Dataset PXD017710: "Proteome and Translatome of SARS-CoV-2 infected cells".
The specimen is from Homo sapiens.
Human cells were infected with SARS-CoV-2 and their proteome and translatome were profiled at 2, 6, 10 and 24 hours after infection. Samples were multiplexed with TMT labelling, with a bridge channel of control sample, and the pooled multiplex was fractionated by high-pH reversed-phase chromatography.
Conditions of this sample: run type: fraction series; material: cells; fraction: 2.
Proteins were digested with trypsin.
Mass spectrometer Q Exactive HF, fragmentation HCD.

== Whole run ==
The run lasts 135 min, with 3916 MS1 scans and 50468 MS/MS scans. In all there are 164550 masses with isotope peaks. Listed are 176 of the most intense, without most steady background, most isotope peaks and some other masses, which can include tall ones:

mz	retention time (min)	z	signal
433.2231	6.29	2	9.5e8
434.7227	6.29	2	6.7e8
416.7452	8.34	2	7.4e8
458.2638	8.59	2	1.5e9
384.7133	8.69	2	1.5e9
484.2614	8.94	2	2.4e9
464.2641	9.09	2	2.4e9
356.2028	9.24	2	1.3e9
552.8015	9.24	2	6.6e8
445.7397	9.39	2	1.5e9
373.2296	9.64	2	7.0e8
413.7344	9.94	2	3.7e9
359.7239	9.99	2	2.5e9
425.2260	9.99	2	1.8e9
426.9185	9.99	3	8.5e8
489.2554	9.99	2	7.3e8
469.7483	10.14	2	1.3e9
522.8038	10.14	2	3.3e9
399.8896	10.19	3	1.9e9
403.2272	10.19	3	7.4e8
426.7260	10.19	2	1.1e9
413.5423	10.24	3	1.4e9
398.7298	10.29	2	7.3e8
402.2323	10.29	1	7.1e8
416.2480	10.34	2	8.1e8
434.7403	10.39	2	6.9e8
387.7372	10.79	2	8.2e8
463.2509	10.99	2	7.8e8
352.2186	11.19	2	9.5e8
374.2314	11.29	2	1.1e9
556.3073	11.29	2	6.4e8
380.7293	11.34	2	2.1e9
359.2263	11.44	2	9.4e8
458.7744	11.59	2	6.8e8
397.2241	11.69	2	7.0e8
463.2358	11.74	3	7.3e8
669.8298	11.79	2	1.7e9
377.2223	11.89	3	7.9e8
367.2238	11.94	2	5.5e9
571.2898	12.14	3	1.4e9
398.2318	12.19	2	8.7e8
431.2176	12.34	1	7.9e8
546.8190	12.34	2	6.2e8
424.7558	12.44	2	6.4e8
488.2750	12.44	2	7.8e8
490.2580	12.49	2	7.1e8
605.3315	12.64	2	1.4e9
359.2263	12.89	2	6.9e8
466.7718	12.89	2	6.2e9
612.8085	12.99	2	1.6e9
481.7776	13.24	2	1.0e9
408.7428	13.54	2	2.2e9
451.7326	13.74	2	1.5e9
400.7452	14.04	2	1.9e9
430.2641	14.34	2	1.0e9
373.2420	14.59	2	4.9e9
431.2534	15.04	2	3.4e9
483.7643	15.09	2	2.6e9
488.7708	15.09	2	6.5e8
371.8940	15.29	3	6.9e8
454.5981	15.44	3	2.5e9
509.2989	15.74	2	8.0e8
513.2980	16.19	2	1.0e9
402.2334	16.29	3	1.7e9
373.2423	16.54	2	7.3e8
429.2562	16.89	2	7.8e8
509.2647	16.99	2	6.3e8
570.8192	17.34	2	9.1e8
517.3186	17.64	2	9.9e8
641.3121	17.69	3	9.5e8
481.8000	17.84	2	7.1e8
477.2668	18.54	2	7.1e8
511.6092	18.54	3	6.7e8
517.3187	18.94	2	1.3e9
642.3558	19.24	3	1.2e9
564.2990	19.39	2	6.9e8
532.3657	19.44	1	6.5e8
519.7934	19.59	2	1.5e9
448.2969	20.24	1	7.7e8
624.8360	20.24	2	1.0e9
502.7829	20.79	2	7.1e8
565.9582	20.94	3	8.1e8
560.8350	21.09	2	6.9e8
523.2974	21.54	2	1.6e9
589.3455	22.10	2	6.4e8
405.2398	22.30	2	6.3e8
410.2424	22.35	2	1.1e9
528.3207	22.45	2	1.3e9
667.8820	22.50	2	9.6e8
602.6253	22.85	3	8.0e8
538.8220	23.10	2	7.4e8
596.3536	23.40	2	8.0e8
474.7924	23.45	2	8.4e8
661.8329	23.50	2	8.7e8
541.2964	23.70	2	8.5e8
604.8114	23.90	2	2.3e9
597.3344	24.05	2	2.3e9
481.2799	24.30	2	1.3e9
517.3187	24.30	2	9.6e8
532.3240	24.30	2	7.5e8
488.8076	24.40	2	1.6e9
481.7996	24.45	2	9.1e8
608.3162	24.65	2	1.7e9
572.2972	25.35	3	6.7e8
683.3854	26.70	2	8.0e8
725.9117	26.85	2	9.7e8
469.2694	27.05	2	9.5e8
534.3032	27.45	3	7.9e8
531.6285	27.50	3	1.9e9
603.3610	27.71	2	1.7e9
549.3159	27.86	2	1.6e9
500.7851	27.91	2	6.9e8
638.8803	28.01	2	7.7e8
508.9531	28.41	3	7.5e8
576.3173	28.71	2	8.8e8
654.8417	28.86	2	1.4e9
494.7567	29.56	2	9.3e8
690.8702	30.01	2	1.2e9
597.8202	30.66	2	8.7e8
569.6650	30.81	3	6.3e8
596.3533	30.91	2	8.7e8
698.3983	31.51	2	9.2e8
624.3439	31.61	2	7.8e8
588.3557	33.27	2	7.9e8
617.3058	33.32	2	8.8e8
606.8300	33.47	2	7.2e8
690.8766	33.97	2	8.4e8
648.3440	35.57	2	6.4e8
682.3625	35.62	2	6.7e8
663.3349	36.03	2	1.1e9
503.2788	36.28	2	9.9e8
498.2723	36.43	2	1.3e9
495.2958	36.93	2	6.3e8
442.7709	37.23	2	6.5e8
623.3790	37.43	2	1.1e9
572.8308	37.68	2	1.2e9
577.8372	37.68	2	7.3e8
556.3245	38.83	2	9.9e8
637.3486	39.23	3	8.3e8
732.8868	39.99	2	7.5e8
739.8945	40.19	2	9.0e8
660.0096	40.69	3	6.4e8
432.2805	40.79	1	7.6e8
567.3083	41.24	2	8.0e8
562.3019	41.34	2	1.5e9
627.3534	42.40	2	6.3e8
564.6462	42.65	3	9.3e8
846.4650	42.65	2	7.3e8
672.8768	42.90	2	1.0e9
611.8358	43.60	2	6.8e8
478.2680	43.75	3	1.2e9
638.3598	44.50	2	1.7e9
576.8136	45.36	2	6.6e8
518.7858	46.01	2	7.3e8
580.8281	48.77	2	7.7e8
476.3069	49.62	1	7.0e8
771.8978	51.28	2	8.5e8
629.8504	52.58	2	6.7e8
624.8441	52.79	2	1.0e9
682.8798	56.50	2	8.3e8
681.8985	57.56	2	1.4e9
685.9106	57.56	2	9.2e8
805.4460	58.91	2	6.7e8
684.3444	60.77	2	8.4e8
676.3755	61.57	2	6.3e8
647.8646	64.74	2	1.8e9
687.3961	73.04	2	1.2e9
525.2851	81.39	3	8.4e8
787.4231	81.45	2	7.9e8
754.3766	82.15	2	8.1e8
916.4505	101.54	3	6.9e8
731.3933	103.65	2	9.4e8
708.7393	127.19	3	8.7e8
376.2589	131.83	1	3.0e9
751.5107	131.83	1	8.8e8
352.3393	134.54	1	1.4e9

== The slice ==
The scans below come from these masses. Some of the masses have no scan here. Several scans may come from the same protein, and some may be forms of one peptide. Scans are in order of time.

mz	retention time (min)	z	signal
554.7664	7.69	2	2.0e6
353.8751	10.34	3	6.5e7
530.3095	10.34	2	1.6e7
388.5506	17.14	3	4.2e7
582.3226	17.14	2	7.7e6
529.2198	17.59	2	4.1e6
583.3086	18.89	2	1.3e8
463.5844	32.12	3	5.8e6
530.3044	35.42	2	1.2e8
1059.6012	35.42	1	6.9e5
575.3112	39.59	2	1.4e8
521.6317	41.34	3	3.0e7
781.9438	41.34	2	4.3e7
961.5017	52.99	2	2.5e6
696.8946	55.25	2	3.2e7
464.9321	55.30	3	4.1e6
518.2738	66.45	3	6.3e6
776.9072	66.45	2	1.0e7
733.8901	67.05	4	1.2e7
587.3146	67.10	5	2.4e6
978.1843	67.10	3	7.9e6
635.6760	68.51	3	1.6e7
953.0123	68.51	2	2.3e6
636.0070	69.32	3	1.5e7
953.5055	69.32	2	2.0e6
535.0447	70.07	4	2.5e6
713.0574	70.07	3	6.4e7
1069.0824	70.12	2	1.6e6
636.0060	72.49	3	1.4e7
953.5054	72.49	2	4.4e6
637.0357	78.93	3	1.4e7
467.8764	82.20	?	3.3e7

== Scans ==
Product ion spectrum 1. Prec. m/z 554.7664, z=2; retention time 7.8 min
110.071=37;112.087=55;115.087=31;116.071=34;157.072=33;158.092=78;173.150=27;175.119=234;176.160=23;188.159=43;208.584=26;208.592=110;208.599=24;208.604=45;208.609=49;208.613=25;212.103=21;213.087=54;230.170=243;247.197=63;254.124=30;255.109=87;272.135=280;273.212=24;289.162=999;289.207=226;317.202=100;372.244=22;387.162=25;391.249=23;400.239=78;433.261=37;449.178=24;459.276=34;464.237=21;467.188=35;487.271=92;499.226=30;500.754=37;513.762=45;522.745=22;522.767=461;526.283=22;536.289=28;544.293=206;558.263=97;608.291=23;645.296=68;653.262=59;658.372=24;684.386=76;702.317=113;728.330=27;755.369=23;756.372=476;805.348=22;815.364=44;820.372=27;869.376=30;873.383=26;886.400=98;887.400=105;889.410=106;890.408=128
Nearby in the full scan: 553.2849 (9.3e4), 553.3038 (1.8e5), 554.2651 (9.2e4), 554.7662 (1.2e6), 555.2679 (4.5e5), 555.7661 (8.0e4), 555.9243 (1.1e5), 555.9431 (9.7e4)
Marked peaks:
mz,ion
112.087,imm R-NH3
158.092,y1-NH3
175.119,y1
230.170,tag ion
272.135,y2-NH3
289.162,y2
289.207,a1
317.202,b1
387.162,y3-NH3
400.239,b2-CH4SO
464.237,b2
487.271,b3-CH4SO
522.767,parent-CH4SO^2+
544.293,b4-CH4SO
558.263,y5
608.291,b4
645.296,y6
728.330,y7-CH4SO
756.372,b6-CH4SO
820.372,b6
Peptide: (+229.16)-SM(+15.99)SGPDNR
Confidence in the match: 99%
Alternative assignments: none close
From: RNA-binding protein EWS (EWSR1, Q01844)

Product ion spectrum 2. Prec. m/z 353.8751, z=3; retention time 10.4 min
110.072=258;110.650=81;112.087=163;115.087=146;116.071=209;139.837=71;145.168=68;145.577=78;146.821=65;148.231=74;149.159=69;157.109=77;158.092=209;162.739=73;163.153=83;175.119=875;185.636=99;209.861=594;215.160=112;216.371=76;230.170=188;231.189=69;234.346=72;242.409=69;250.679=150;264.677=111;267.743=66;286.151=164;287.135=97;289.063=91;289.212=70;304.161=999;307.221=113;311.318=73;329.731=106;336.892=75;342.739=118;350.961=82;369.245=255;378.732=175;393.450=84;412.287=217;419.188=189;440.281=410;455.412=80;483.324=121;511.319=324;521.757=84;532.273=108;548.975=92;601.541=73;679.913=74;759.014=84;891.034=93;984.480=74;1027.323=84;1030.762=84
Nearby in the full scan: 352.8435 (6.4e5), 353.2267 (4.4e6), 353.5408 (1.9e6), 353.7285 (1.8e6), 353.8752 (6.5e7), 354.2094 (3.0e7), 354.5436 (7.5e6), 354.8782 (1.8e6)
Marked peaks:
mz,ion
112.087,imm R-NH3
157.109,y1-H2O
158.092,y1-NH3
175.119,y1
230.170,tag ion
264.677,b3^2+
286.151,y2-H2O
287.135,y2-NH3
304.161,y2
378.732,b5^2+
419.188,y3
440.281,b2-NH3
511.319,b3-NH3
532.273,y4
Peptide: (+229.16)-RAALDER
Confidence in the match: 95%
Alternative assignments: none close
From: Scaffold attachment factor B1 (SAFB, Q15424)

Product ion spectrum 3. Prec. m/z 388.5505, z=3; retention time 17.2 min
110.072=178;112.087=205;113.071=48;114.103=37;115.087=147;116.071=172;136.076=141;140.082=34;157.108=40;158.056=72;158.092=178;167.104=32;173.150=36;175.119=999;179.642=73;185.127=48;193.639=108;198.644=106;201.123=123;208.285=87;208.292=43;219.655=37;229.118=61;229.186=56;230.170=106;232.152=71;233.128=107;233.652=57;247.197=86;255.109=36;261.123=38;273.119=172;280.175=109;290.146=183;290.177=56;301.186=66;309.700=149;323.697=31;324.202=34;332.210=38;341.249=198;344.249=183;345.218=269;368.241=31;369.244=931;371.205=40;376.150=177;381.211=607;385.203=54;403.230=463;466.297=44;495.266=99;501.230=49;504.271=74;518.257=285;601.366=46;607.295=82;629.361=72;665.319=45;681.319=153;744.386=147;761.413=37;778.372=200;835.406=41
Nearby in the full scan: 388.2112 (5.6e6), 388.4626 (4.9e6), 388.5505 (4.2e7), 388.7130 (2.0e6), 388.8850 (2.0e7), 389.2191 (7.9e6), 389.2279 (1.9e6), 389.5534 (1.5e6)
Marked peaks:
mz,ion
112.087,imm R-NH3
136.076,imm Y
157.108,y1-H2O
158.092,y1-NH3
175.119,y1
193.639,b1^2+
201.123,internal DL-CO
229.118,internal DL
230.170,tag ion
233.128,internal PY-CO
233.652,b2-NH3^2+
261.123,internal PY
273.119,y2-NH3
290.146,y2
323.697,b3^2+
376.150,internal PYD
381.211,b4^2+
403.230,y3
466.297,b2-NH3
495.266,b6^2+
501.230,y4-NH3
518.257,y4
629.361,b3-NH3
681.319,y5
744.386,b4-NH3
761.413,b4
778.372,y6
Peptide: (+229.16)-RPYDLDR
Confidence in the match: 99%
Alternative assignments: none close
From: Scaffold attachment factor B1 (SAFB, Q15424) (or a close relative)

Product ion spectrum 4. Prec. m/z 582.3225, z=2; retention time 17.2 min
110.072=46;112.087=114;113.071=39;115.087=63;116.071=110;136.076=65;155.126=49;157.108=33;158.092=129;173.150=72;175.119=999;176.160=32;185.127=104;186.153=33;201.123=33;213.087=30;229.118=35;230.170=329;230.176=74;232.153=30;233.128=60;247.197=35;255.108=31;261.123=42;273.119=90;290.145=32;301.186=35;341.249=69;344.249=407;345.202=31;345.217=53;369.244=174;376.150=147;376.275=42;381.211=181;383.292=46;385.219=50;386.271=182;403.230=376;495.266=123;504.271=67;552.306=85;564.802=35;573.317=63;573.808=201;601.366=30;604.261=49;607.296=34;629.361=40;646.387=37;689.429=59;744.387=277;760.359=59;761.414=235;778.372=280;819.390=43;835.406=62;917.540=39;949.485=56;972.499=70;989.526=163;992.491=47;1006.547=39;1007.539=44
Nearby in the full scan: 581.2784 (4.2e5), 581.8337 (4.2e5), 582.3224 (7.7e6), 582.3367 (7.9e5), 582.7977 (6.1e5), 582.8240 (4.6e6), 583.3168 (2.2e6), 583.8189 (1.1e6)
Same neutral mass as scan 3, at another charge and at about the same time. Shared peaks include that scan's b4, b4^2+, b6^2+, y1, y2, y3 and y6.
Marked peaks:
mz,ion
112.087,imm R-NH3
136.076,imm Y
157.108,y1-H2O
158.092,y1-NH3
175.119,y1
201.123,internal DL-CO
229.118,internal DL
230.170,tag ion
233.128,internal PY-CO
261.123,internal PY
273.119,y2-NH3
290.145,y2
376.150,internal PYD
381.211,b4^2+
385.219,y3-H2O
386.271,b1
403.230,y3
495.266,b6^2+
573.317,parent-H2O^2+
573.808,parent-NH3^2+
604.261,internal PYDLD
629.361,b3-NH3
646.387,b3
744.387,b4-NH3
760.359,y6-H2O
761.414,b4
778.372,y6
972.499,b6-NH3
989.526,b6
Peptide: (+229.16)-RPYDLDR
Confidence in the match: 99%
Alternative assignments: none close
From: Scaffold attachment factor B1 (SAFB, Q15424) (or a close relative)

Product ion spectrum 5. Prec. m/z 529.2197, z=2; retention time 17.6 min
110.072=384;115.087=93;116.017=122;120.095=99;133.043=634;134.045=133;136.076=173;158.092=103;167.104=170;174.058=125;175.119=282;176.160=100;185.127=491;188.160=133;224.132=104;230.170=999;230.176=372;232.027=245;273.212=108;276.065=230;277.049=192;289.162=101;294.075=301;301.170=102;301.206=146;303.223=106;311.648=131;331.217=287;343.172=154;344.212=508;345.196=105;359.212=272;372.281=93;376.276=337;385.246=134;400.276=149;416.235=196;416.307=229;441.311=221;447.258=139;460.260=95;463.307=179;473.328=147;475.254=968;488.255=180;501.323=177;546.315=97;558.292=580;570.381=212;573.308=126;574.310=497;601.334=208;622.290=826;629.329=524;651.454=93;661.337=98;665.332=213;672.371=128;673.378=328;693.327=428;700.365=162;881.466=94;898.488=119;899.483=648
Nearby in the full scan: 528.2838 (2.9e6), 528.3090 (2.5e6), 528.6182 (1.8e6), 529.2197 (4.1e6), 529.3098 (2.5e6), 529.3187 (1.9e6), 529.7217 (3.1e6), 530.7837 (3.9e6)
Marked peaks:
mz,ion
133.043,imm C(cam)
134.045,y1
230.170,tag ion
276.065,y2-H2O
294.075,y2
344.212,b1
447.258,a2
475.254,b2
558.292,b3-CH4SO
622.290,b3
629.329,b4-CH4SO
665.332,a4
693.327,b4
700.365,b5-CH4SO
Peptide: (+229.16)-NMM(+15.99)AAC(+57.02)D
Confidence in the match: 98%
Alternative assignments: none close
From: Tubulin beta-4B chain (TUBB4B, P68371) (or a close relative)

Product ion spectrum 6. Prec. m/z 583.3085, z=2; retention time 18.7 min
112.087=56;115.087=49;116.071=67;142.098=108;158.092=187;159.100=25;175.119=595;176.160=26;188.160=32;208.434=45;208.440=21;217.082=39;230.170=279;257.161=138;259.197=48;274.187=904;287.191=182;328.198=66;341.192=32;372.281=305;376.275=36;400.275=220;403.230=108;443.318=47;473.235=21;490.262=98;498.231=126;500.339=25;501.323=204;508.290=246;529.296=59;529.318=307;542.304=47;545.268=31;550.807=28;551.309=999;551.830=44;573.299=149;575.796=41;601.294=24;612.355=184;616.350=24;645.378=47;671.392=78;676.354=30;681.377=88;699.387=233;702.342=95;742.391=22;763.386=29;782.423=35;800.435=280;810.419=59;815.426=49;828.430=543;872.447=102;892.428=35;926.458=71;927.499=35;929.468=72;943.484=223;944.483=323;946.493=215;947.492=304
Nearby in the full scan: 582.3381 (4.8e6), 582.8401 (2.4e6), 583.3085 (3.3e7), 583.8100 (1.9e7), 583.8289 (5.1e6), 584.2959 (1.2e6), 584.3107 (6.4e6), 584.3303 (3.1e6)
Marked peaks:
mz,ion
112.087,imm R-NH3
158.092,y1-NH3
175.119,y1
230.170,tag ion
257.161,y2-NH3
259.197,a1
274.187,y2
287.191,b1
372.281,a2
400.275,b2
403.230,y3
473.235,y4-NH3
490.262,y4
501.323,a3
529.318,b3
551.309,parent-CH4SO^2+
573.299,y5-CH4SO
612.355,b4-CH4SO
676.354,b4
699.387,b5-CH4SO
702.342,y6-CH4SO
763.386,b5
815.426,y7-CH4SO
828.430,b6-CH4SO
892.428,b6
927.499,b7-CH4SO
Peptide: (+229.16)-GIEM(+15.99)SEVR
Confidence in the match: 99%
Alternative assignments: none close
From: Dihydrolipoyl dehydrogenase, mitochondrial (DLD, P09622)

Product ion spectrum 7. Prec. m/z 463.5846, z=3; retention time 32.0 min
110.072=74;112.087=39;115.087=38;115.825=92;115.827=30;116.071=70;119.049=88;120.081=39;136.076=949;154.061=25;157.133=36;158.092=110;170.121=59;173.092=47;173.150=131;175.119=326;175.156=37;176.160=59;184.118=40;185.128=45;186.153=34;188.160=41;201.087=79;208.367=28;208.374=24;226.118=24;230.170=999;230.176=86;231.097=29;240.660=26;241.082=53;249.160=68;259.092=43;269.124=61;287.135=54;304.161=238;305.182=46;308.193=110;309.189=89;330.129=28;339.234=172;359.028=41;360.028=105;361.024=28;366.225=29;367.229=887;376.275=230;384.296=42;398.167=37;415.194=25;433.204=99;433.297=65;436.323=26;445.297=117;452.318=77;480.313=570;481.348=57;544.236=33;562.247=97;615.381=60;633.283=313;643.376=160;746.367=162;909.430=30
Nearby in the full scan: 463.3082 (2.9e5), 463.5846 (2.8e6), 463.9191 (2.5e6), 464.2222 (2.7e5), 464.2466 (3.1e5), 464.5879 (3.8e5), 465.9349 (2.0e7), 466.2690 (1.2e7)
Marked peaks:
mz,ion
110.072,imm H
112.087,imm R-NH3
136.076,imm Y
157.133,internal LA-CO
158.092,y1-NH3
173.092,internal AE-CO
175.119,y1
184.118,b1^2+
185.128,internal LA
201.087,internal AE
230.170,tag ion
231.097,internal EE-CO
240.660,b2^2+
241.082,internal EE-H2O
259.092,internal EE
287.135,y2-NH3
304.161,y2
330.129,internal AEE
339.234,a1
367.229,b1
415.194,y3-H2O
433.204,y3
452.318,a2
480.313,b2
544.236,y4-H2O
562.247,y4
615.381,a3
633.283,y5
643.376,b3
746.367,y6
909.430,y7
Peptide: (+229.16)-HLYLAEEER
Confidence in the match: 99%
Alternative assignments: none close
From: Thyroid transcription factor 1-associated protein 26 (CCDC59, Q9P031)

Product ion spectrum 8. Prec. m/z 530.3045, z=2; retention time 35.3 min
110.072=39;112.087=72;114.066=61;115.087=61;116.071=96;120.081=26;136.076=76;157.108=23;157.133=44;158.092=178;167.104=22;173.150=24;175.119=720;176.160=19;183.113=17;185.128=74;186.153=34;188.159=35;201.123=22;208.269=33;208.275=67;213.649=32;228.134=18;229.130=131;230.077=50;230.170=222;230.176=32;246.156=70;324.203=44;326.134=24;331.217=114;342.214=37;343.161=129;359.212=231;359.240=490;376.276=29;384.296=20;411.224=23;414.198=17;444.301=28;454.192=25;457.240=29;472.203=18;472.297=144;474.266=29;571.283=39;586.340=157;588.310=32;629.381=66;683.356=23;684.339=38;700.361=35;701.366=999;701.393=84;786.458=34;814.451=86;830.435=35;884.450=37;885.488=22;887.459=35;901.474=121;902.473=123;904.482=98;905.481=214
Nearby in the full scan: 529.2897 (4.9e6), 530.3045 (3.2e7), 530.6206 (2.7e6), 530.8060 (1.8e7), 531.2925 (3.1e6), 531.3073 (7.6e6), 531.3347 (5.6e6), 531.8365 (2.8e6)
Marked peaks:
mz,ion
112.087,imm R-NH3
157.108,y1-H2O
157.133,internal LA-CO
158.092,y1-NH3
175.119,y1
185.128,internal LA
228.134,internal LN
229.130,y2-NH3
230.077,internal ND
230.170,tag ion
246.156,y2
331.217,a1
342.214,y3-NH3
343.161,internal LND
359.212,b1
359.240,y3
414.198,internal NDLA
444.301,a2
457.240,y4-NH3
472.297,b2
474.266,y4
571.283,y5-NH3
586.340,b3
588.310,y5
683.356,b4-H2O
684.339,b4-NH3
701.366,b4
701.393,y6
786.458,a5
814.451,b5
885.488,b6
Peptide: (+229.16)-ELNDLAR
Confidence in the match: 99%
Alternative assignments: none close
From: Ubiquitin-conjugating enzyme E2 D2 (UBE2D2, P62837)

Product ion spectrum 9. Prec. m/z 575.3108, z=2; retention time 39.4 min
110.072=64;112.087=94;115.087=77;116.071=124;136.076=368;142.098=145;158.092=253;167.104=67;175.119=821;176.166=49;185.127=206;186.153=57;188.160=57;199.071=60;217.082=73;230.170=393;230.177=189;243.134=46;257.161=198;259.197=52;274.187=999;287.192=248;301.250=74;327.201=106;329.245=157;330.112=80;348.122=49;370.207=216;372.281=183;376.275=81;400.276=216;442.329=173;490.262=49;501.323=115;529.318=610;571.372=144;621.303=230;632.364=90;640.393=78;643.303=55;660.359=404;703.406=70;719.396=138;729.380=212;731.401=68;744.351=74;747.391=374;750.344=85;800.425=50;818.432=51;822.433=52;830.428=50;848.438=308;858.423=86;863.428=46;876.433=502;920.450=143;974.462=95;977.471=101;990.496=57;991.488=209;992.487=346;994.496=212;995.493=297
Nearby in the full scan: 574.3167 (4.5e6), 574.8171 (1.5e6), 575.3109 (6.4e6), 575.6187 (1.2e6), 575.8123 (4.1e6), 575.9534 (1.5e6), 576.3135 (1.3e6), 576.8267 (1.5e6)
Against scan 6, this peptide measures about 16.00 Da lighter. Recurring here: that scan's b1, b2, b3, y1, y2 and y4. Shifted by that mass: scan 6's b4 to 660.359, b5 to 747.391, b6 to 876.433.
Marked peaks:
mz,ion
112.087,imm R-NH3
158.092,y1-NH3
175.119,y1
199.071,internal SE-H2O
217.082,internal SE
230.170,tag ion
243.134,internal IE
257.161,y2-NH3
259.197,a1
274.187,y2
287.192,b1
330.112,internal EMS-H2O
348.122,internal EMS
372.281,a2
400.276,b2
490.262,y4
501.323,a3
529.318,b3
621.303,y5
632.364,a4
660.359,b4
719.396,a5
729.380,b5-H2O
747.391,b5
750.344,y6
848.438,a6
858.423,b6-H2O
863.428,y7
876.433,b6
Peptide: (+229.16)-GIEMSEVR
Confidence in the match: 99%
Alternative assignments: none close
From: Dihydrolipoyl dehydrogenase, mitochondrial (DLD, P09622)

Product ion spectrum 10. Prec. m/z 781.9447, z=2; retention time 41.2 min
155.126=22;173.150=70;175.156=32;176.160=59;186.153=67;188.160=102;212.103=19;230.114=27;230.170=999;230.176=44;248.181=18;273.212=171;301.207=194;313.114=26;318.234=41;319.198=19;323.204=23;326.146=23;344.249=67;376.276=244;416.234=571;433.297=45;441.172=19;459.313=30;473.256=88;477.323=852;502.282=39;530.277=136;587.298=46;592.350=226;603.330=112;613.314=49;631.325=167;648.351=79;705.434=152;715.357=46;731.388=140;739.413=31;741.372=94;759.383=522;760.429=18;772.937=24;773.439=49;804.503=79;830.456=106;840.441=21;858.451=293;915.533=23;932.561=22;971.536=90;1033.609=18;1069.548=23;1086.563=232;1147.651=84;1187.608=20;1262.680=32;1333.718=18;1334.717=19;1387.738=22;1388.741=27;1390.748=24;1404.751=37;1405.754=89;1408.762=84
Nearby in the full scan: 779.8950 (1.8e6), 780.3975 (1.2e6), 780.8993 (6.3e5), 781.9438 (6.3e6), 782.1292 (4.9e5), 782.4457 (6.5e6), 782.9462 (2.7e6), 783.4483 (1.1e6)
Marked peaks:
mz,ion
212.103,internal TQ-H2O
230.114,internal TQ
230.170,tag ion
273.212,a1
301.207,b1
376.276,y1
416.234,b2
459.313,y2-H2O
473.256,b3
477.323,y2
502.282,a4
530.277,b4
592.350,y3
603.330,a5
613.314,b5-H2O
631.325,b5
705.434,y4
731.388,a6
741.372,b6-H2O
759.383,b6
772.937,parent-H2O^2+
804.503,y5
830.456,a7
840.441,b7-H2O
858.451,b7
915.533,y6-NH3
932.561,y6
971.536,b8
1033.609,y7
1086.563,b9
1147.651,y9
1187.608,b10
1262.680,y10
Peptide: (+229.16)-ADGGTQVIDTK(+229.16)
Confidence in the match: 99%
Alternative assignments: none close
From: Dihydrolipoyl dehydrogenase, mitochondrial (DLD, P09622)

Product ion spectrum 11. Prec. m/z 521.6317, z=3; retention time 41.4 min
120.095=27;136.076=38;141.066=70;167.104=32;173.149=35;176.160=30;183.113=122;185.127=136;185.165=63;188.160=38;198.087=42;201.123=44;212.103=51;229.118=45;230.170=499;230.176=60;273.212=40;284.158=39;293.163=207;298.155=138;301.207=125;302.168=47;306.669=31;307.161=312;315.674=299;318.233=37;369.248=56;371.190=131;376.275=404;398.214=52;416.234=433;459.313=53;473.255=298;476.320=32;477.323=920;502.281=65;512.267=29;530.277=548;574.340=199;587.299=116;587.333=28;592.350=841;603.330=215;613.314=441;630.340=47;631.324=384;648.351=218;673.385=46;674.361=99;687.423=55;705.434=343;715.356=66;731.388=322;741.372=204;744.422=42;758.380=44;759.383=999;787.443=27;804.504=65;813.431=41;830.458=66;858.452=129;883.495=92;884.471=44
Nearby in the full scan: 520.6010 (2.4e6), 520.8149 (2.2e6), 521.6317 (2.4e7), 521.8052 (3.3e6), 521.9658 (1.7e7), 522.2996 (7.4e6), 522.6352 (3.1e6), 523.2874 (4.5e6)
The same neutral mass as scan 10, in a different charge state and at about the same time. Recurring here: scan 10's b5, b6, b7, y1, y2, y3, y4 and y5.
Marked peaks:
mz,ion
201.123,internal ID-CO
229.118,internal ID
230.170,tag ion
273.212,a1
301.207,b1
376.275,y1
416.234,b2
459.313,y2-H2O
473.255,b3
477.323,y2
502.281,a4
512.267,b4-H2O
530.277,b4
574.340,y3-H2O
592.350,y3
603.330,a5
613.314,b5-H2O
631.324,b5
687.423,y4-H2O
705.434,y4
731.388,a6
741.372,b6-H2O
759.383,b6
804.504,y5
830.458,a7
858.452,b7
Peptide: (+229.16)-ADGGTQVIDTK(+229.16)
Confidence in the match: 99%
Alternative assignments: none close
From: Dihydrolipoyl dehydrogenase, mitochondrial (DLD, P09622)

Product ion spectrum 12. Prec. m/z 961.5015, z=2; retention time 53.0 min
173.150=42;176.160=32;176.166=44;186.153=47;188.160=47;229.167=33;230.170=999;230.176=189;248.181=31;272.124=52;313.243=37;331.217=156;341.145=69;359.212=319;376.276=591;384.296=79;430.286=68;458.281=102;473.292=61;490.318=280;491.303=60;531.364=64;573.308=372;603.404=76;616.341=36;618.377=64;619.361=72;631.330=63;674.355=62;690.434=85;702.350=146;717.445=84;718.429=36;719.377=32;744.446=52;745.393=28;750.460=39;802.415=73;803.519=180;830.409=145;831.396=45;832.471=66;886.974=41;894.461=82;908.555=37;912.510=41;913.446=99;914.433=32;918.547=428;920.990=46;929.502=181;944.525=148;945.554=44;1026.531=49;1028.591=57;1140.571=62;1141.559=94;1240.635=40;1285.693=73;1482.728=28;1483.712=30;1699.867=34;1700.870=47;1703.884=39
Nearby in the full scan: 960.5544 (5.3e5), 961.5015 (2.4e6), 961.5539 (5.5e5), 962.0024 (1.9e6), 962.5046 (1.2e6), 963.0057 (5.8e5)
Marked peaks:
mz,ion
230.170,tag ion
331.217,a1
359.212,b1
376.276,y1
430.286,a2
458.281,b2
473.292,y2-NH3
490.318,y2
573.308,b3
619.361,y3
674.355,a4
702.350,b4
718.429,y4
802.415,a5
830.409,b5
832.471,y5
913.446,b6-CH4SO
929.502,parent-CH4SO^2+
945.554,y6
1026.531,b7-CH4SO
1028.591,y7-CH4SO
1140.571,b8-CH4SO
1285.693,y9-CH4SO
1482.728,b11-CH4SO
Peptide: (+229.16)-EVDEQM(+15.99)LNVQ(+0.98)NK(+229.16)
Confidence in the match: 55%
Alternative assignments: (+229.16)-EVDEQM(+15.99)LN(+0.98)VQNK(+229.16) [35%]; (+229.16)-EVDEQM(+15.99)LNVQN(+0.98)K(+229.16) [10%]
The doubt is over which residue is modified.
From: Tubulin beta-4B chain (TUBB4B, P68371) (or a close relative)

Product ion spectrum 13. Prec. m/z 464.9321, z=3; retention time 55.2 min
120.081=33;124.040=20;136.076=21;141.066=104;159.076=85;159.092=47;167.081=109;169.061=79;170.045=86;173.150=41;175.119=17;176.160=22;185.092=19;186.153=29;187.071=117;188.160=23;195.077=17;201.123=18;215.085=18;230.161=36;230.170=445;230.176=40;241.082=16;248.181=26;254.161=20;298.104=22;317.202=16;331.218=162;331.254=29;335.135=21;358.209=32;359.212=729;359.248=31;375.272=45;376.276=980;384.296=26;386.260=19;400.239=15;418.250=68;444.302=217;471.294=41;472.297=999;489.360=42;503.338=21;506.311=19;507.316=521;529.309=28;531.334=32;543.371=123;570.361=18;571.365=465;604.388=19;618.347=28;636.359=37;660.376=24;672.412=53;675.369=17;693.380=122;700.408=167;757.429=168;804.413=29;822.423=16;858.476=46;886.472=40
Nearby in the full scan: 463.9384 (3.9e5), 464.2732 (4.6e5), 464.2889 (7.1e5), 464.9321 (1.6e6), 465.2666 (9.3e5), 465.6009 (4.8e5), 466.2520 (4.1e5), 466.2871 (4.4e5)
Marked peaks:
mz,ion
159.076,internal EG-CO
169.061,internal EG-H2O
187.071,internal EG
230.170,tag ion
254.161,y2^2+
331.218,a1
359.212,b1
359.248,y1-NH3
376.276,y1
444.302,a2
472.297,b2
507.316,y2
543.371,a3
571.365,b3
618.347,y3-H2O
636.359,y3
672.412,a4
675.369,y4-H2O
693.380,y4
700.408,b4
757.429,b5
804.413,y5-H2O
822.423,y5
858.476,a6
886.472,b6
Peptide: (+229.16)-ELVEGEMK(+229.16)
Confidence in the match: 99%
Alternative assignments: none close
From: Scaffold attachment factor B1 (SAFB, Q15424)

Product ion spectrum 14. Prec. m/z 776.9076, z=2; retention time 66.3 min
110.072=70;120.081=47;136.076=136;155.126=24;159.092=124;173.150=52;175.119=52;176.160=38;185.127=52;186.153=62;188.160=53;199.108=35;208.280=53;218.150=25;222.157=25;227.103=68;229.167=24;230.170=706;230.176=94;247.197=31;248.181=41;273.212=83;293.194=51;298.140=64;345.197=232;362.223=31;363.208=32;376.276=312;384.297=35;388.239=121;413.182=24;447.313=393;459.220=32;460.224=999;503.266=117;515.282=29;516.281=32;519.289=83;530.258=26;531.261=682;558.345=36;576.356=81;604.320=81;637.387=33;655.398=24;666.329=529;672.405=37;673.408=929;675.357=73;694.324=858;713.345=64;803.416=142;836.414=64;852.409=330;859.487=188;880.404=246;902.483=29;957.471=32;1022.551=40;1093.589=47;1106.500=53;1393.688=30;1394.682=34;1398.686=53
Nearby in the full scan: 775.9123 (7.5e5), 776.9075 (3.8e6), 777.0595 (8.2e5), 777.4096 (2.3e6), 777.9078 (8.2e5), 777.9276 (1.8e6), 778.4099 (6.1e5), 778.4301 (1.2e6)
Marked peaks:
mz,ion
136.076,imm Y
159.092,imm W
199.108,internal PE-CO
227.103,internal PE
230.170,tag ion
298.140,internal PEA
345.197,b1
376.276,y1
413.182,internal WPE
447.313,y2
460.224,b2
503.266,a3
531.261,b3
558.345,y3-H2O
576.356,y3
655.398,y4-H2O
666.329,a4
673.408,y4
694.324,b4
852.409,a5
859.487,y5
880.404,b5
1022.551,y6
1093.589,y7
1106.500,b7
Peptide: (+229.16)-DDAYWPEAK(+229.16)
Confidence in the match: 99%
Alternative assignments: none close
From: Scaffold attachment factor B1 (SAFB, Q15424)

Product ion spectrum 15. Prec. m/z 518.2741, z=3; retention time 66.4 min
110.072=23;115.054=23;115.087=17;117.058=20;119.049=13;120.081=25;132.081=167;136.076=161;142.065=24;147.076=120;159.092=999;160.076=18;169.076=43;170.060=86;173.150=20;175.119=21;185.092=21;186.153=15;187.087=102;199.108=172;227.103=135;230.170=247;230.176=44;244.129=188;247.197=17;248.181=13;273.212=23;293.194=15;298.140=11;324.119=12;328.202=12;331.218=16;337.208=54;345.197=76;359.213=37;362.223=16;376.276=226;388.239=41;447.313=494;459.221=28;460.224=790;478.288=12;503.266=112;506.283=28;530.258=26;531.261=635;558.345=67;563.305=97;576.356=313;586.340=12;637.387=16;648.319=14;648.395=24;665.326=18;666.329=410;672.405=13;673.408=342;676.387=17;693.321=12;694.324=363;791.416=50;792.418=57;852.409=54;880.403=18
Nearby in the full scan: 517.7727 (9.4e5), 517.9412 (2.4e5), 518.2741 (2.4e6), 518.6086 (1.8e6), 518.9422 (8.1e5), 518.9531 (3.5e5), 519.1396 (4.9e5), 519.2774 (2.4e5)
The same neutral mass as scan 14, at another charge and at about the same time. Recurring here: scan 14's b2, b3, b4, b5, y1, y2, y3 and y4.
Marked peaks:
mz,ion
136.076,imm Y
159.092,imm W
199.108,internal PE-CO
227.103,internal PE
230.170,tag ion
298.140,internal PEA
328.202,y4-H2O^2+
337.208,y4^2+
345.197,b1
376.276,y1
447.313,y2
460.224,b2
503.266,a3
531.261,b3
558.345,y3-H2O
576.356,y3
666.329,a4
673.408,y4
694.324,b4
852.409,a5
880.403,b5
Peptide: (+229.16)-DDAYWPEAK(+229.16)
Confidence in the match: 99%
Alternative assignments: none close
From: Scaffold attachment factor B1 (SAFB, Q15424)

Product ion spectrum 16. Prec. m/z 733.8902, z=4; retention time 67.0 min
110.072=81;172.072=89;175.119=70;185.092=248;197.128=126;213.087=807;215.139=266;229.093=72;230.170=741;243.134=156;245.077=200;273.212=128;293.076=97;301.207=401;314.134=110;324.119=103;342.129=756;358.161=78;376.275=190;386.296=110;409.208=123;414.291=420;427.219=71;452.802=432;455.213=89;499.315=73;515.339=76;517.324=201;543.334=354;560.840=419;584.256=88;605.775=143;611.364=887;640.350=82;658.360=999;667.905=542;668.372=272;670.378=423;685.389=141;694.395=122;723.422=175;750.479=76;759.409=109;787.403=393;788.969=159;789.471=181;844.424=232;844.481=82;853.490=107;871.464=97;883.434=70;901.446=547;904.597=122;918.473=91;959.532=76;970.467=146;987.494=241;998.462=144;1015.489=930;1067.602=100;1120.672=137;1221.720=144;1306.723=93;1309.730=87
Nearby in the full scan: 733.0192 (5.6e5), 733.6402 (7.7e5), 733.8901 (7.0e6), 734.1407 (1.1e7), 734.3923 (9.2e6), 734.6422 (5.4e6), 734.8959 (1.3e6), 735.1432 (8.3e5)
Marked peaks:
mz,ion
172.072,internal GN
185.092,internal PD-CO
197.128,internal IT-H2O
213.087,internal PD
215.139,internal IT
229.093,internal GGN
230.170,tag ion
243.134,internal IE
245.077,internal ED
273.212,a1
301.207,b1
324.119,internal PDE-H2O
342.129,internal PDE
358.161,internal IED
376.275,y1
386.296,a2
414.291,b2
452.802,y4^2+
455.213,internal PDEI
515.339,a3
517.324,y5^2+
543.334,b3
560.840,y6^2+
584.256,internal PDEIE
611.364,y7^2+
640.350,b4-H2O
658.360,b4
667.905,y8^2+
723.422,y9-H2O^2+
759.409,a5
787.403,b5
788.969,y10^2+
789.471,y10^2+ isotope
844.424,b6
844.481,y11-H2O^2+
853.490,y11^2+
883.434,b7-H2O
901.446,b7
904.597,y4
959.532,y13^2+
987.494,a8
998.462,b8-NH3
1015.489,b8
1120.672,y6
1221.720,y7
Peptide: (+229.16)-AIEDEGGNPDEIEITSEGNK(+229.16)K(+229.16)
Confidence in the match: 99%
Alternative assignments: none close
From: Scaffold attachment factor B1 (SAFB, Q15424)

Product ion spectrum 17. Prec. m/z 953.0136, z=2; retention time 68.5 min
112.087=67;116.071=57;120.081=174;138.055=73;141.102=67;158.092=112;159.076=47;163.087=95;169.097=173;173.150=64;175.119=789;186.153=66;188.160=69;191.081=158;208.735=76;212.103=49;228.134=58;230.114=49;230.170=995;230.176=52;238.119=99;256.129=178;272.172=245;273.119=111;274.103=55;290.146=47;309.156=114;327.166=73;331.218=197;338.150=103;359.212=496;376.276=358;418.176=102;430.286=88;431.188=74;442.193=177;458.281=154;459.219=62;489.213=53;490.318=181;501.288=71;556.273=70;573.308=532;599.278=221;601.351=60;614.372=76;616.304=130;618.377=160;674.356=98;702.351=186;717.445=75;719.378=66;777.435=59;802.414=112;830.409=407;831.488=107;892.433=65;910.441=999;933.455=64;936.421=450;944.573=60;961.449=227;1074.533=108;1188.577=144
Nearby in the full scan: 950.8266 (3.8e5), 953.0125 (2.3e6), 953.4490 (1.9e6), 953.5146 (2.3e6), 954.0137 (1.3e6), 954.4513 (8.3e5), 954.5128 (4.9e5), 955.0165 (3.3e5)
Marked peaks:
mz,ion
230.170,tag ion
331.218,a1
359.212,b1
376.276,y1
430.286,a2
458.281,b2
490.318,y2
573.308,b3
601.351,y3-NH3
618.377,y3
674.356,a4
702.351,b4
717.445,y4
802.414,a5
830.409,b5
831.488,y5
933.455,a6
944.573,y6
961.449,b6
1074.533,b7
1188.577,b8
Peptide: (+229.16)-EVDEQMLNVQNK(+229.16)
Confidence in the match: 99%
Alternative assignments: none close
From: Tubulin beta-4B chain (TUBB4B, P68371) (or a close relative)

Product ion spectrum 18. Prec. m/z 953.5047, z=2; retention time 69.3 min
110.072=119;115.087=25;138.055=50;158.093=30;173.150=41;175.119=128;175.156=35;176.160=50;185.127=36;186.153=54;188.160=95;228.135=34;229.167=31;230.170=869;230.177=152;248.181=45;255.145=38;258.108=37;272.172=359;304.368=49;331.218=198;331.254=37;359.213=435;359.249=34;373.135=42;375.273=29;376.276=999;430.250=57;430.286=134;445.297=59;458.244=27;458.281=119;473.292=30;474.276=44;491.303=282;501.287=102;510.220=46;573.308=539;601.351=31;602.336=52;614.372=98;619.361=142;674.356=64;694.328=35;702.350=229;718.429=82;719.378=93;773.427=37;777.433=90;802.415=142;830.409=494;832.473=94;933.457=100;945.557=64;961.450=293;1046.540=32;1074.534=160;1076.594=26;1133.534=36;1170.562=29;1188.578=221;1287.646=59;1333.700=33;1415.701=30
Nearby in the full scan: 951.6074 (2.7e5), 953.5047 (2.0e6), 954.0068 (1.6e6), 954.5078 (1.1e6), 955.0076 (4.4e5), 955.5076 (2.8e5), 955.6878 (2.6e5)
Against scan 17, the neutral mass is about 0.98 Da heavier. The peaks in common include scan 17's b2, b3, b4, b5, b6, b7, b8 and y1. Shifted by that mass: scan 17's y2 to 491.303, y3 to 619.361, y4 to 718.429, y5 to 832.473, y6 to 945.557.
Marked peaks:
mz,ion
228.135,internal LN
230.170,tag ion
258.108,internal EQ
331.218,a1
359.213,b1
359.249,y1-NH3
373.135,internal DEQ
376.276,y1
430.286,a2
458.244,internal MLNV
458.281,b2
473.292,y2-H2O
474.276,y2-NH3
491.303,y2
573.308,b3
601.351,y3-H2O
602.336,y3-NH3
619.361,y3
674.356,a4
702.350,b4
718.429,y4
802.415,a5
830.409,b5
832.473,y5
933.457,a6
945.557,y6
961.450,b6
1046.540,a7
1074.534,b7
1076.594,y7
1170.562,b8-H2O
1188.578,b8
1287.646,b9
1333.700,y9
1415.701,b10
Peptide: (+229.16)-EVDEQMLNVQN(+0.98)K(+229.16)
Confidence in the match: 99%
Alternative assignments: none close
From: Tubulin beta-4B chain (TUBB4B, P68371) (or a close relative)

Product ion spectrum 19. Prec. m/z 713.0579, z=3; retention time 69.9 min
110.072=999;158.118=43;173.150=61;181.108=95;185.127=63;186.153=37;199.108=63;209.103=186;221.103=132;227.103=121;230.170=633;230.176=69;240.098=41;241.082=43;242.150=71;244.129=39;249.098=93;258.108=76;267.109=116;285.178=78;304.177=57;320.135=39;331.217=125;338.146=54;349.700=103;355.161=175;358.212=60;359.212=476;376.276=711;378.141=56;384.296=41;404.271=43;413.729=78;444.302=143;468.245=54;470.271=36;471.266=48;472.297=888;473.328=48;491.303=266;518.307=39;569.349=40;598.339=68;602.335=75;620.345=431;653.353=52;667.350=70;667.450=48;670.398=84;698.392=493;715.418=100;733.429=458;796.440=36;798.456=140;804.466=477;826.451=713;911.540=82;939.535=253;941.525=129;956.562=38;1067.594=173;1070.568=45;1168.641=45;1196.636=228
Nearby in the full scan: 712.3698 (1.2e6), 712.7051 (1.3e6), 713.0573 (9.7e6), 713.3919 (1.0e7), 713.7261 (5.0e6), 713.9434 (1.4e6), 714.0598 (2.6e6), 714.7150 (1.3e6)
Marked peaks:
mz,ion
110.072,imm H
181.108,internal HA-CO
185.127,internal AI
199.108,internal PE-CO
209.103,internal HA
227.103,internal PE
230.170,tag ion
240.098,internal EQ-H2O
242.150,internal QL
249.098,internal EH-H2O
258.108,internal EQ
267.109,internal EH
320.135,internal EHA-H2O
331.217,a1
338.146,internal EHA
355.161,internal PEQ
358.212,y4-H2O^2+
359.212,b1
376.276,y1
444.302,a2
468.245,internal LPEQ
471.266,y6^2+
472.297,b2
491.303,y2
569.349,b3
602.335,y3-H2O
620.345,y3
667.350,b9^2+
670.398,a4
698.392,b4
715.418,y4-H2O
733.429,y4
798.456,a5
804.466,y5
826.451,b5
911.540,a6
939.535,b6
941.525,y6
1067.594,b7
1070.568,y7
1168.641,a8
1196.636,b8
Peptide: (+229.16)-ELPEQLQEHAIEDK(+229.16)
Confidence in the match: 99%
Alternative assignments: none close
From: Scaffold attachment factor B1 (SAFB, Q15424)

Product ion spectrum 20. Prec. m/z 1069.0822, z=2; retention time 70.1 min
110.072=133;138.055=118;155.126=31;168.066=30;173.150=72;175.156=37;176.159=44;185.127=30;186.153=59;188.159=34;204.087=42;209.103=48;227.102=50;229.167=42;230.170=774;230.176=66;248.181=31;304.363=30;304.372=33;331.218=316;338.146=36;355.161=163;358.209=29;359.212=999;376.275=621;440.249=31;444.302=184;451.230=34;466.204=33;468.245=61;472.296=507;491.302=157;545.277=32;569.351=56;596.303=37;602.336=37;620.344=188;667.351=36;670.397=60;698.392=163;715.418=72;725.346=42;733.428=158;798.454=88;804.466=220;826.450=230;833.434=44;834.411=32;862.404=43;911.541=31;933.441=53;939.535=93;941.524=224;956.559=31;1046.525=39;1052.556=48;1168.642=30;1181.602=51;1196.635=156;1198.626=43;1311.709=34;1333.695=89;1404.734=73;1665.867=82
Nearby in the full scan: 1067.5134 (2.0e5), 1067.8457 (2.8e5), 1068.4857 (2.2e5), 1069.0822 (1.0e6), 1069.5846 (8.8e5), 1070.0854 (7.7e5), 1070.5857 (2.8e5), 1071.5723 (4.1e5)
The same neutral mass as scan 19, in a different charge state and at about the same time. The peaks in common include that scan's b8, b9^2+, y1, y2, y3, y4, y5 and y6.
Marked peaks:
mz,ion
110.072,imm H
185.127,internal AI
209.103,internal HA
227.102,internal PE
230.170,tag ion
331.218,a1
338.146,internal EHA
355.161,internal PEQ
359.212,b1
376.275,y1
444.302,a2
451.230,internal EHAI
466.204,internal QEHA
468.245,internal LPEQ
472.296,b2
491.302,y2
569.351,b3
596.303,internal PEQLQ
602.336,y3-H2O
620.344,y3
667.351,b9^2+
670.397,a4
698.392,b4
715.418,y4-H2O
725.346,internal PEQLQE
733.428,y4
798.454,a5
804.466,y5
826.450,b5
833.434,y12^2+
911.541,a6
939.535,b6
941.524,y6
1052.556,y7-H2O
1168.642,a8
1181.602,y8-NH3
1196.635,b8
1198.626,y8
1311.709,y9
1333.695,b9
1404.734,b10
1665.867,y12
Peptide: (+229.16)-ELPEQLQEHAIEDK(+229.16)
Confidence in the match: 99%
Alternative assignments: none close
From: Scaffold attachment factor B1 (SAFB, Q15424)

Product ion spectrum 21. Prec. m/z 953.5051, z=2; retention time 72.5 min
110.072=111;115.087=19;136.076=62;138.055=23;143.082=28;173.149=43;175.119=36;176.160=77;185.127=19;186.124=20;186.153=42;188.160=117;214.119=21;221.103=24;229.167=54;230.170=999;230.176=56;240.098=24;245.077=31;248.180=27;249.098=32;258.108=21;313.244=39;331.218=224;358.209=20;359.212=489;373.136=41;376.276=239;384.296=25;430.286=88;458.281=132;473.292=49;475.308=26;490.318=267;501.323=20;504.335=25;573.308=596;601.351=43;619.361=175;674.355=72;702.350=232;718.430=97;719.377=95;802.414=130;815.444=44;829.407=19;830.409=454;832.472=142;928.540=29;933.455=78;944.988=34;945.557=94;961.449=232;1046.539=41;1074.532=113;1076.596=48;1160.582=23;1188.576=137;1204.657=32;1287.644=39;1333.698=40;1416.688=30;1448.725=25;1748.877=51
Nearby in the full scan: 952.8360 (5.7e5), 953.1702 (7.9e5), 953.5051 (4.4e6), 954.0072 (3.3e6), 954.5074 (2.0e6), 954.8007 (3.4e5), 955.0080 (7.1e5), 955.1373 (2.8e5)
Same precursor as scan 18, but 3 min later. A modification may sit on another residue here, which would move the fragments between the two sites. The peaks in common include scan 18's b9, y1, y3, y4, y5, y6, y7 and y9.
Marked peaks:
mz,ion
186.124,internal NV-CO
214.119,internal NV
230.170,tag ion
240.098,internal EQ-H2O
245.077,internal DE
258.108,internal EQ
331.218,a1
359.212,b1
373.136,internal DEQ
376.276,y1
430.286,a2
458.281,b2
473.292,y2-NH3
490.318,y2
573.308,b3
601.351,y3-H2O
619.361,y3
674.355,a4
702.350,b4
718.430,y4
802.414,a5
815.444,y5-NH3
830.409,b5
832.472,y5
933.455,a6
944.988,parent-NH3^2+
945.557,y6
961.449,b6
1046.539,a7
1074.532,b7
1076.596,y7
1160.582,a8
1188.576,b8
1204.657,y8
1287.644,b9
1333.698,y9
1416.688,b10
1448.725,y10
Peptide: (+229.16)-EVDEQMLNVQ(+0.98)NK(+229.16)
Confidence in the match: 99%
Alternative assignments: none close
From: Tubulin beta-4B chain (TUBB4B, P68371) (or a close relative)

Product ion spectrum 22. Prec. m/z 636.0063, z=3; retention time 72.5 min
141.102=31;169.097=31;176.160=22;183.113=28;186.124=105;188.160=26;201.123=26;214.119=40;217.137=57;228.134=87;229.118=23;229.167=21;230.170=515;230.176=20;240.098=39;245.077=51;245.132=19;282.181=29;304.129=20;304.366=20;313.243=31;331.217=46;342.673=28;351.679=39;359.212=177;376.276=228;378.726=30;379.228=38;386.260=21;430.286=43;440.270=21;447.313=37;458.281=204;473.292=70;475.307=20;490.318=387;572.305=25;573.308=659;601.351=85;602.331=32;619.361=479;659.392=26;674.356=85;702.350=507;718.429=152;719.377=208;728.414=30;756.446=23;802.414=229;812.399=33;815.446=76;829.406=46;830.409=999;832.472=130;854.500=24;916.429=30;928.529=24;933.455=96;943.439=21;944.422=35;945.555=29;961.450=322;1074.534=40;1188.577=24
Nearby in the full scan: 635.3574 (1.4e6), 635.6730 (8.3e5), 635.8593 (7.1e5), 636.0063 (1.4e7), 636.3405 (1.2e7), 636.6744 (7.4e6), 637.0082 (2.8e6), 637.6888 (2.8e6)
The same neutral mass as scan 21, in a different charge state and at about the same time. Recurring here: that scan's b7, b8, y1, y2, y3, y4, y5 and y6.
Marked peaks:
mz,ion
186.124,internal NV-CO
201.123,internal VQ(+0.98)-CO
214.119,internal NV
217.137,internal ML-CO
228.134,internal LN
229.118,internal VQ(+0.98)
230.170,tag ion
245.077,internal DE
245.132,internal ML
331.217,a1
359.212,b1
376.276,y1
430.286,a2
440.270,b2-H2O
458.281,b2
473.292,y2-NH3
490.318,y2
573.308,b3
601.351,y3-H2O
602.331,y3-NH3
619.361,y3
674.356,a4
702.350,b4
718.429,y4
802.414,a5
812.399,b5-H2O
815.446,y5-NH3
830.409,b5
832.472,y5
928.529,y6-NH3
933.455,a6
943.439,b6-H2O
944.422,b6-NH3
945.555,y6
961.450,b6
1074.534,b7
1188.577,b8
Peptide: (+229.16)-EVDEQMLNVQ(+0.98)NK(+229.16)
Confidence in the match: 99%
Alternative assignments: none close
From: Tubulin beta-4B chain (TUBB4B, P68371) (or a close relative)

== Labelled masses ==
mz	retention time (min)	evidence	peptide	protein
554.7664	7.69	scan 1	(+229.16)-SM(+15.99)SGPDNR	EWSR1
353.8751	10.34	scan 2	(+229.16)-RAALDER	SAFB
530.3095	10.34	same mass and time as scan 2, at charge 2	(+229.16)-RAALDER	SAFB
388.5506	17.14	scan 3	(+229.16)-RPYDLDR	SAFB (or a close relative)
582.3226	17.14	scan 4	(+229.16)-RPYDLDR	SAFB (or a close relative)
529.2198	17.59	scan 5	(+229.16)-NMM(+15.99)AAC(+57.02)D	TUBB4B (or a close relative)
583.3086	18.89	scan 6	(+229.16)-GIEM(+15.99)SEVR	DLD
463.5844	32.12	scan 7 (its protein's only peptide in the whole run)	(+229.16)-HLYLAEEER	CCDC59 (rests on one peptide)
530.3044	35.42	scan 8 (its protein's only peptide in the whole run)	(+229.16)-ELNDLAR	UBE2D2 (rests on one peptide)
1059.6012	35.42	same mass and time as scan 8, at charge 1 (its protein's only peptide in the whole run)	(+229.16)-ELNDLAR	UBE2D2 (rests on one peptide)
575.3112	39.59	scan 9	(+229.16)-GIEMSEVR	DLD
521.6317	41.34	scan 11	(+229.16)-ADGGTQVIDTK(+229.16)	DLD
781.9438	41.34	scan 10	(+229.16)-ADGGTQVIDTK(+229.16)	DLD
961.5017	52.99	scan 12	(+229.16)-EVDEQM(+15.99)LNVQ(+0.98)NK(+229.16) (site uncertain)	TUBB4B (or a close relative)
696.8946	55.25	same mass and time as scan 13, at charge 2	(+229.16)-ELVEGEMK(+229.16)	SAFB
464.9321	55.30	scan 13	(+229.16)-ELVEGEMK(+229.16)	SAFB
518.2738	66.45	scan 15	(+229.16)-DDAYWPEAK(+229.16)	SAFB
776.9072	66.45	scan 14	(+229.16)-DDAYWPEAK(+229.16)	SAFB
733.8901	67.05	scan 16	(+229.16)-AIEDEGGNPDEIEITSEGNK(+229.16)K(+229.16)	SAFB
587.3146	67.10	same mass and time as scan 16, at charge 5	(+229.16)-AIEDEGGNPDEIEITSEGNK(+229.16)K(+229.16)	SAFB
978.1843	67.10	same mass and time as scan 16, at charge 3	(+229.16)-AIEDEGGNPDEIEITSEGNK(+229.16)K(+229.16)	SAFB
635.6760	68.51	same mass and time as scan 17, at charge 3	(+229.16)-EVDEQMLNVQNK(+229.16)	TUBB4B (or a close relative)
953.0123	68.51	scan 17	(+229.16)-EVDEQMLNVQNK(+229.16)	TUBB4B (or a close relative)
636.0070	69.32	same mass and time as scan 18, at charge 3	(+229.16)-EVDEQMLNVQN(+0.98)K(+229.16)	TUBB4B (or a close relative)
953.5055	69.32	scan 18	(+229.16)-EVDEQMLNVQN(+0.98)K(+229.16)	TUBB4B (or a close relative)
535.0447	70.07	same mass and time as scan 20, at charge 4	(+229.16)-ELPEQLQEHAIEDK(+229.16)	SAFB
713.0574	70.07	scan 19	(+229.16)-ELPEQLQEHAIEDK(+229.16)	SAFB
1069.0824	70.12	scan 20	(+229.16)-ELPEQLQEHAIEDK(+229.16)	SAFB
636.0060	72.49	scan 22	(+229.16)-EVDEQMLNVQ(+0.98)NK(+229.16)	TUBB4B (or a close relative)
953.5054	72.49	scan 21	(+229.16)-EVDEQMLNVQ(+0.98)NK(+229.16)	TUBB4B (or a close relative)
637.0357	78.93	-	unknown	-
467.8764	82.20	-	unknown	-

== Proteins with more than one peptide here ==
- Scans 2, 3, 4, 13, 14, 15, 16, 19 and 20: 6 peptides of Scaffold attachment factor B1 (SAFB, Q15424). These scans cover residues 64-84, 165-186, 712-718 and 720-735 of its 915 residues. 1 of the peptides could also come from a close relative.
- Scans 5, 12, 17, 18, 21 and 22: 2 peptides of Tubulin beta-4B chain (TUBB4B, P68371). These scans cover residues 298-304 and 325-336 of its 445 residues. Each could also come from a close relative.
- Scans 6, 9, 10 and 11: 2 peptides of Dihydrolipoyl dehydrogenase, mitochondrial (DLD, P09622). These scans cover residues 110-117 and 167-177 of its 509 residues.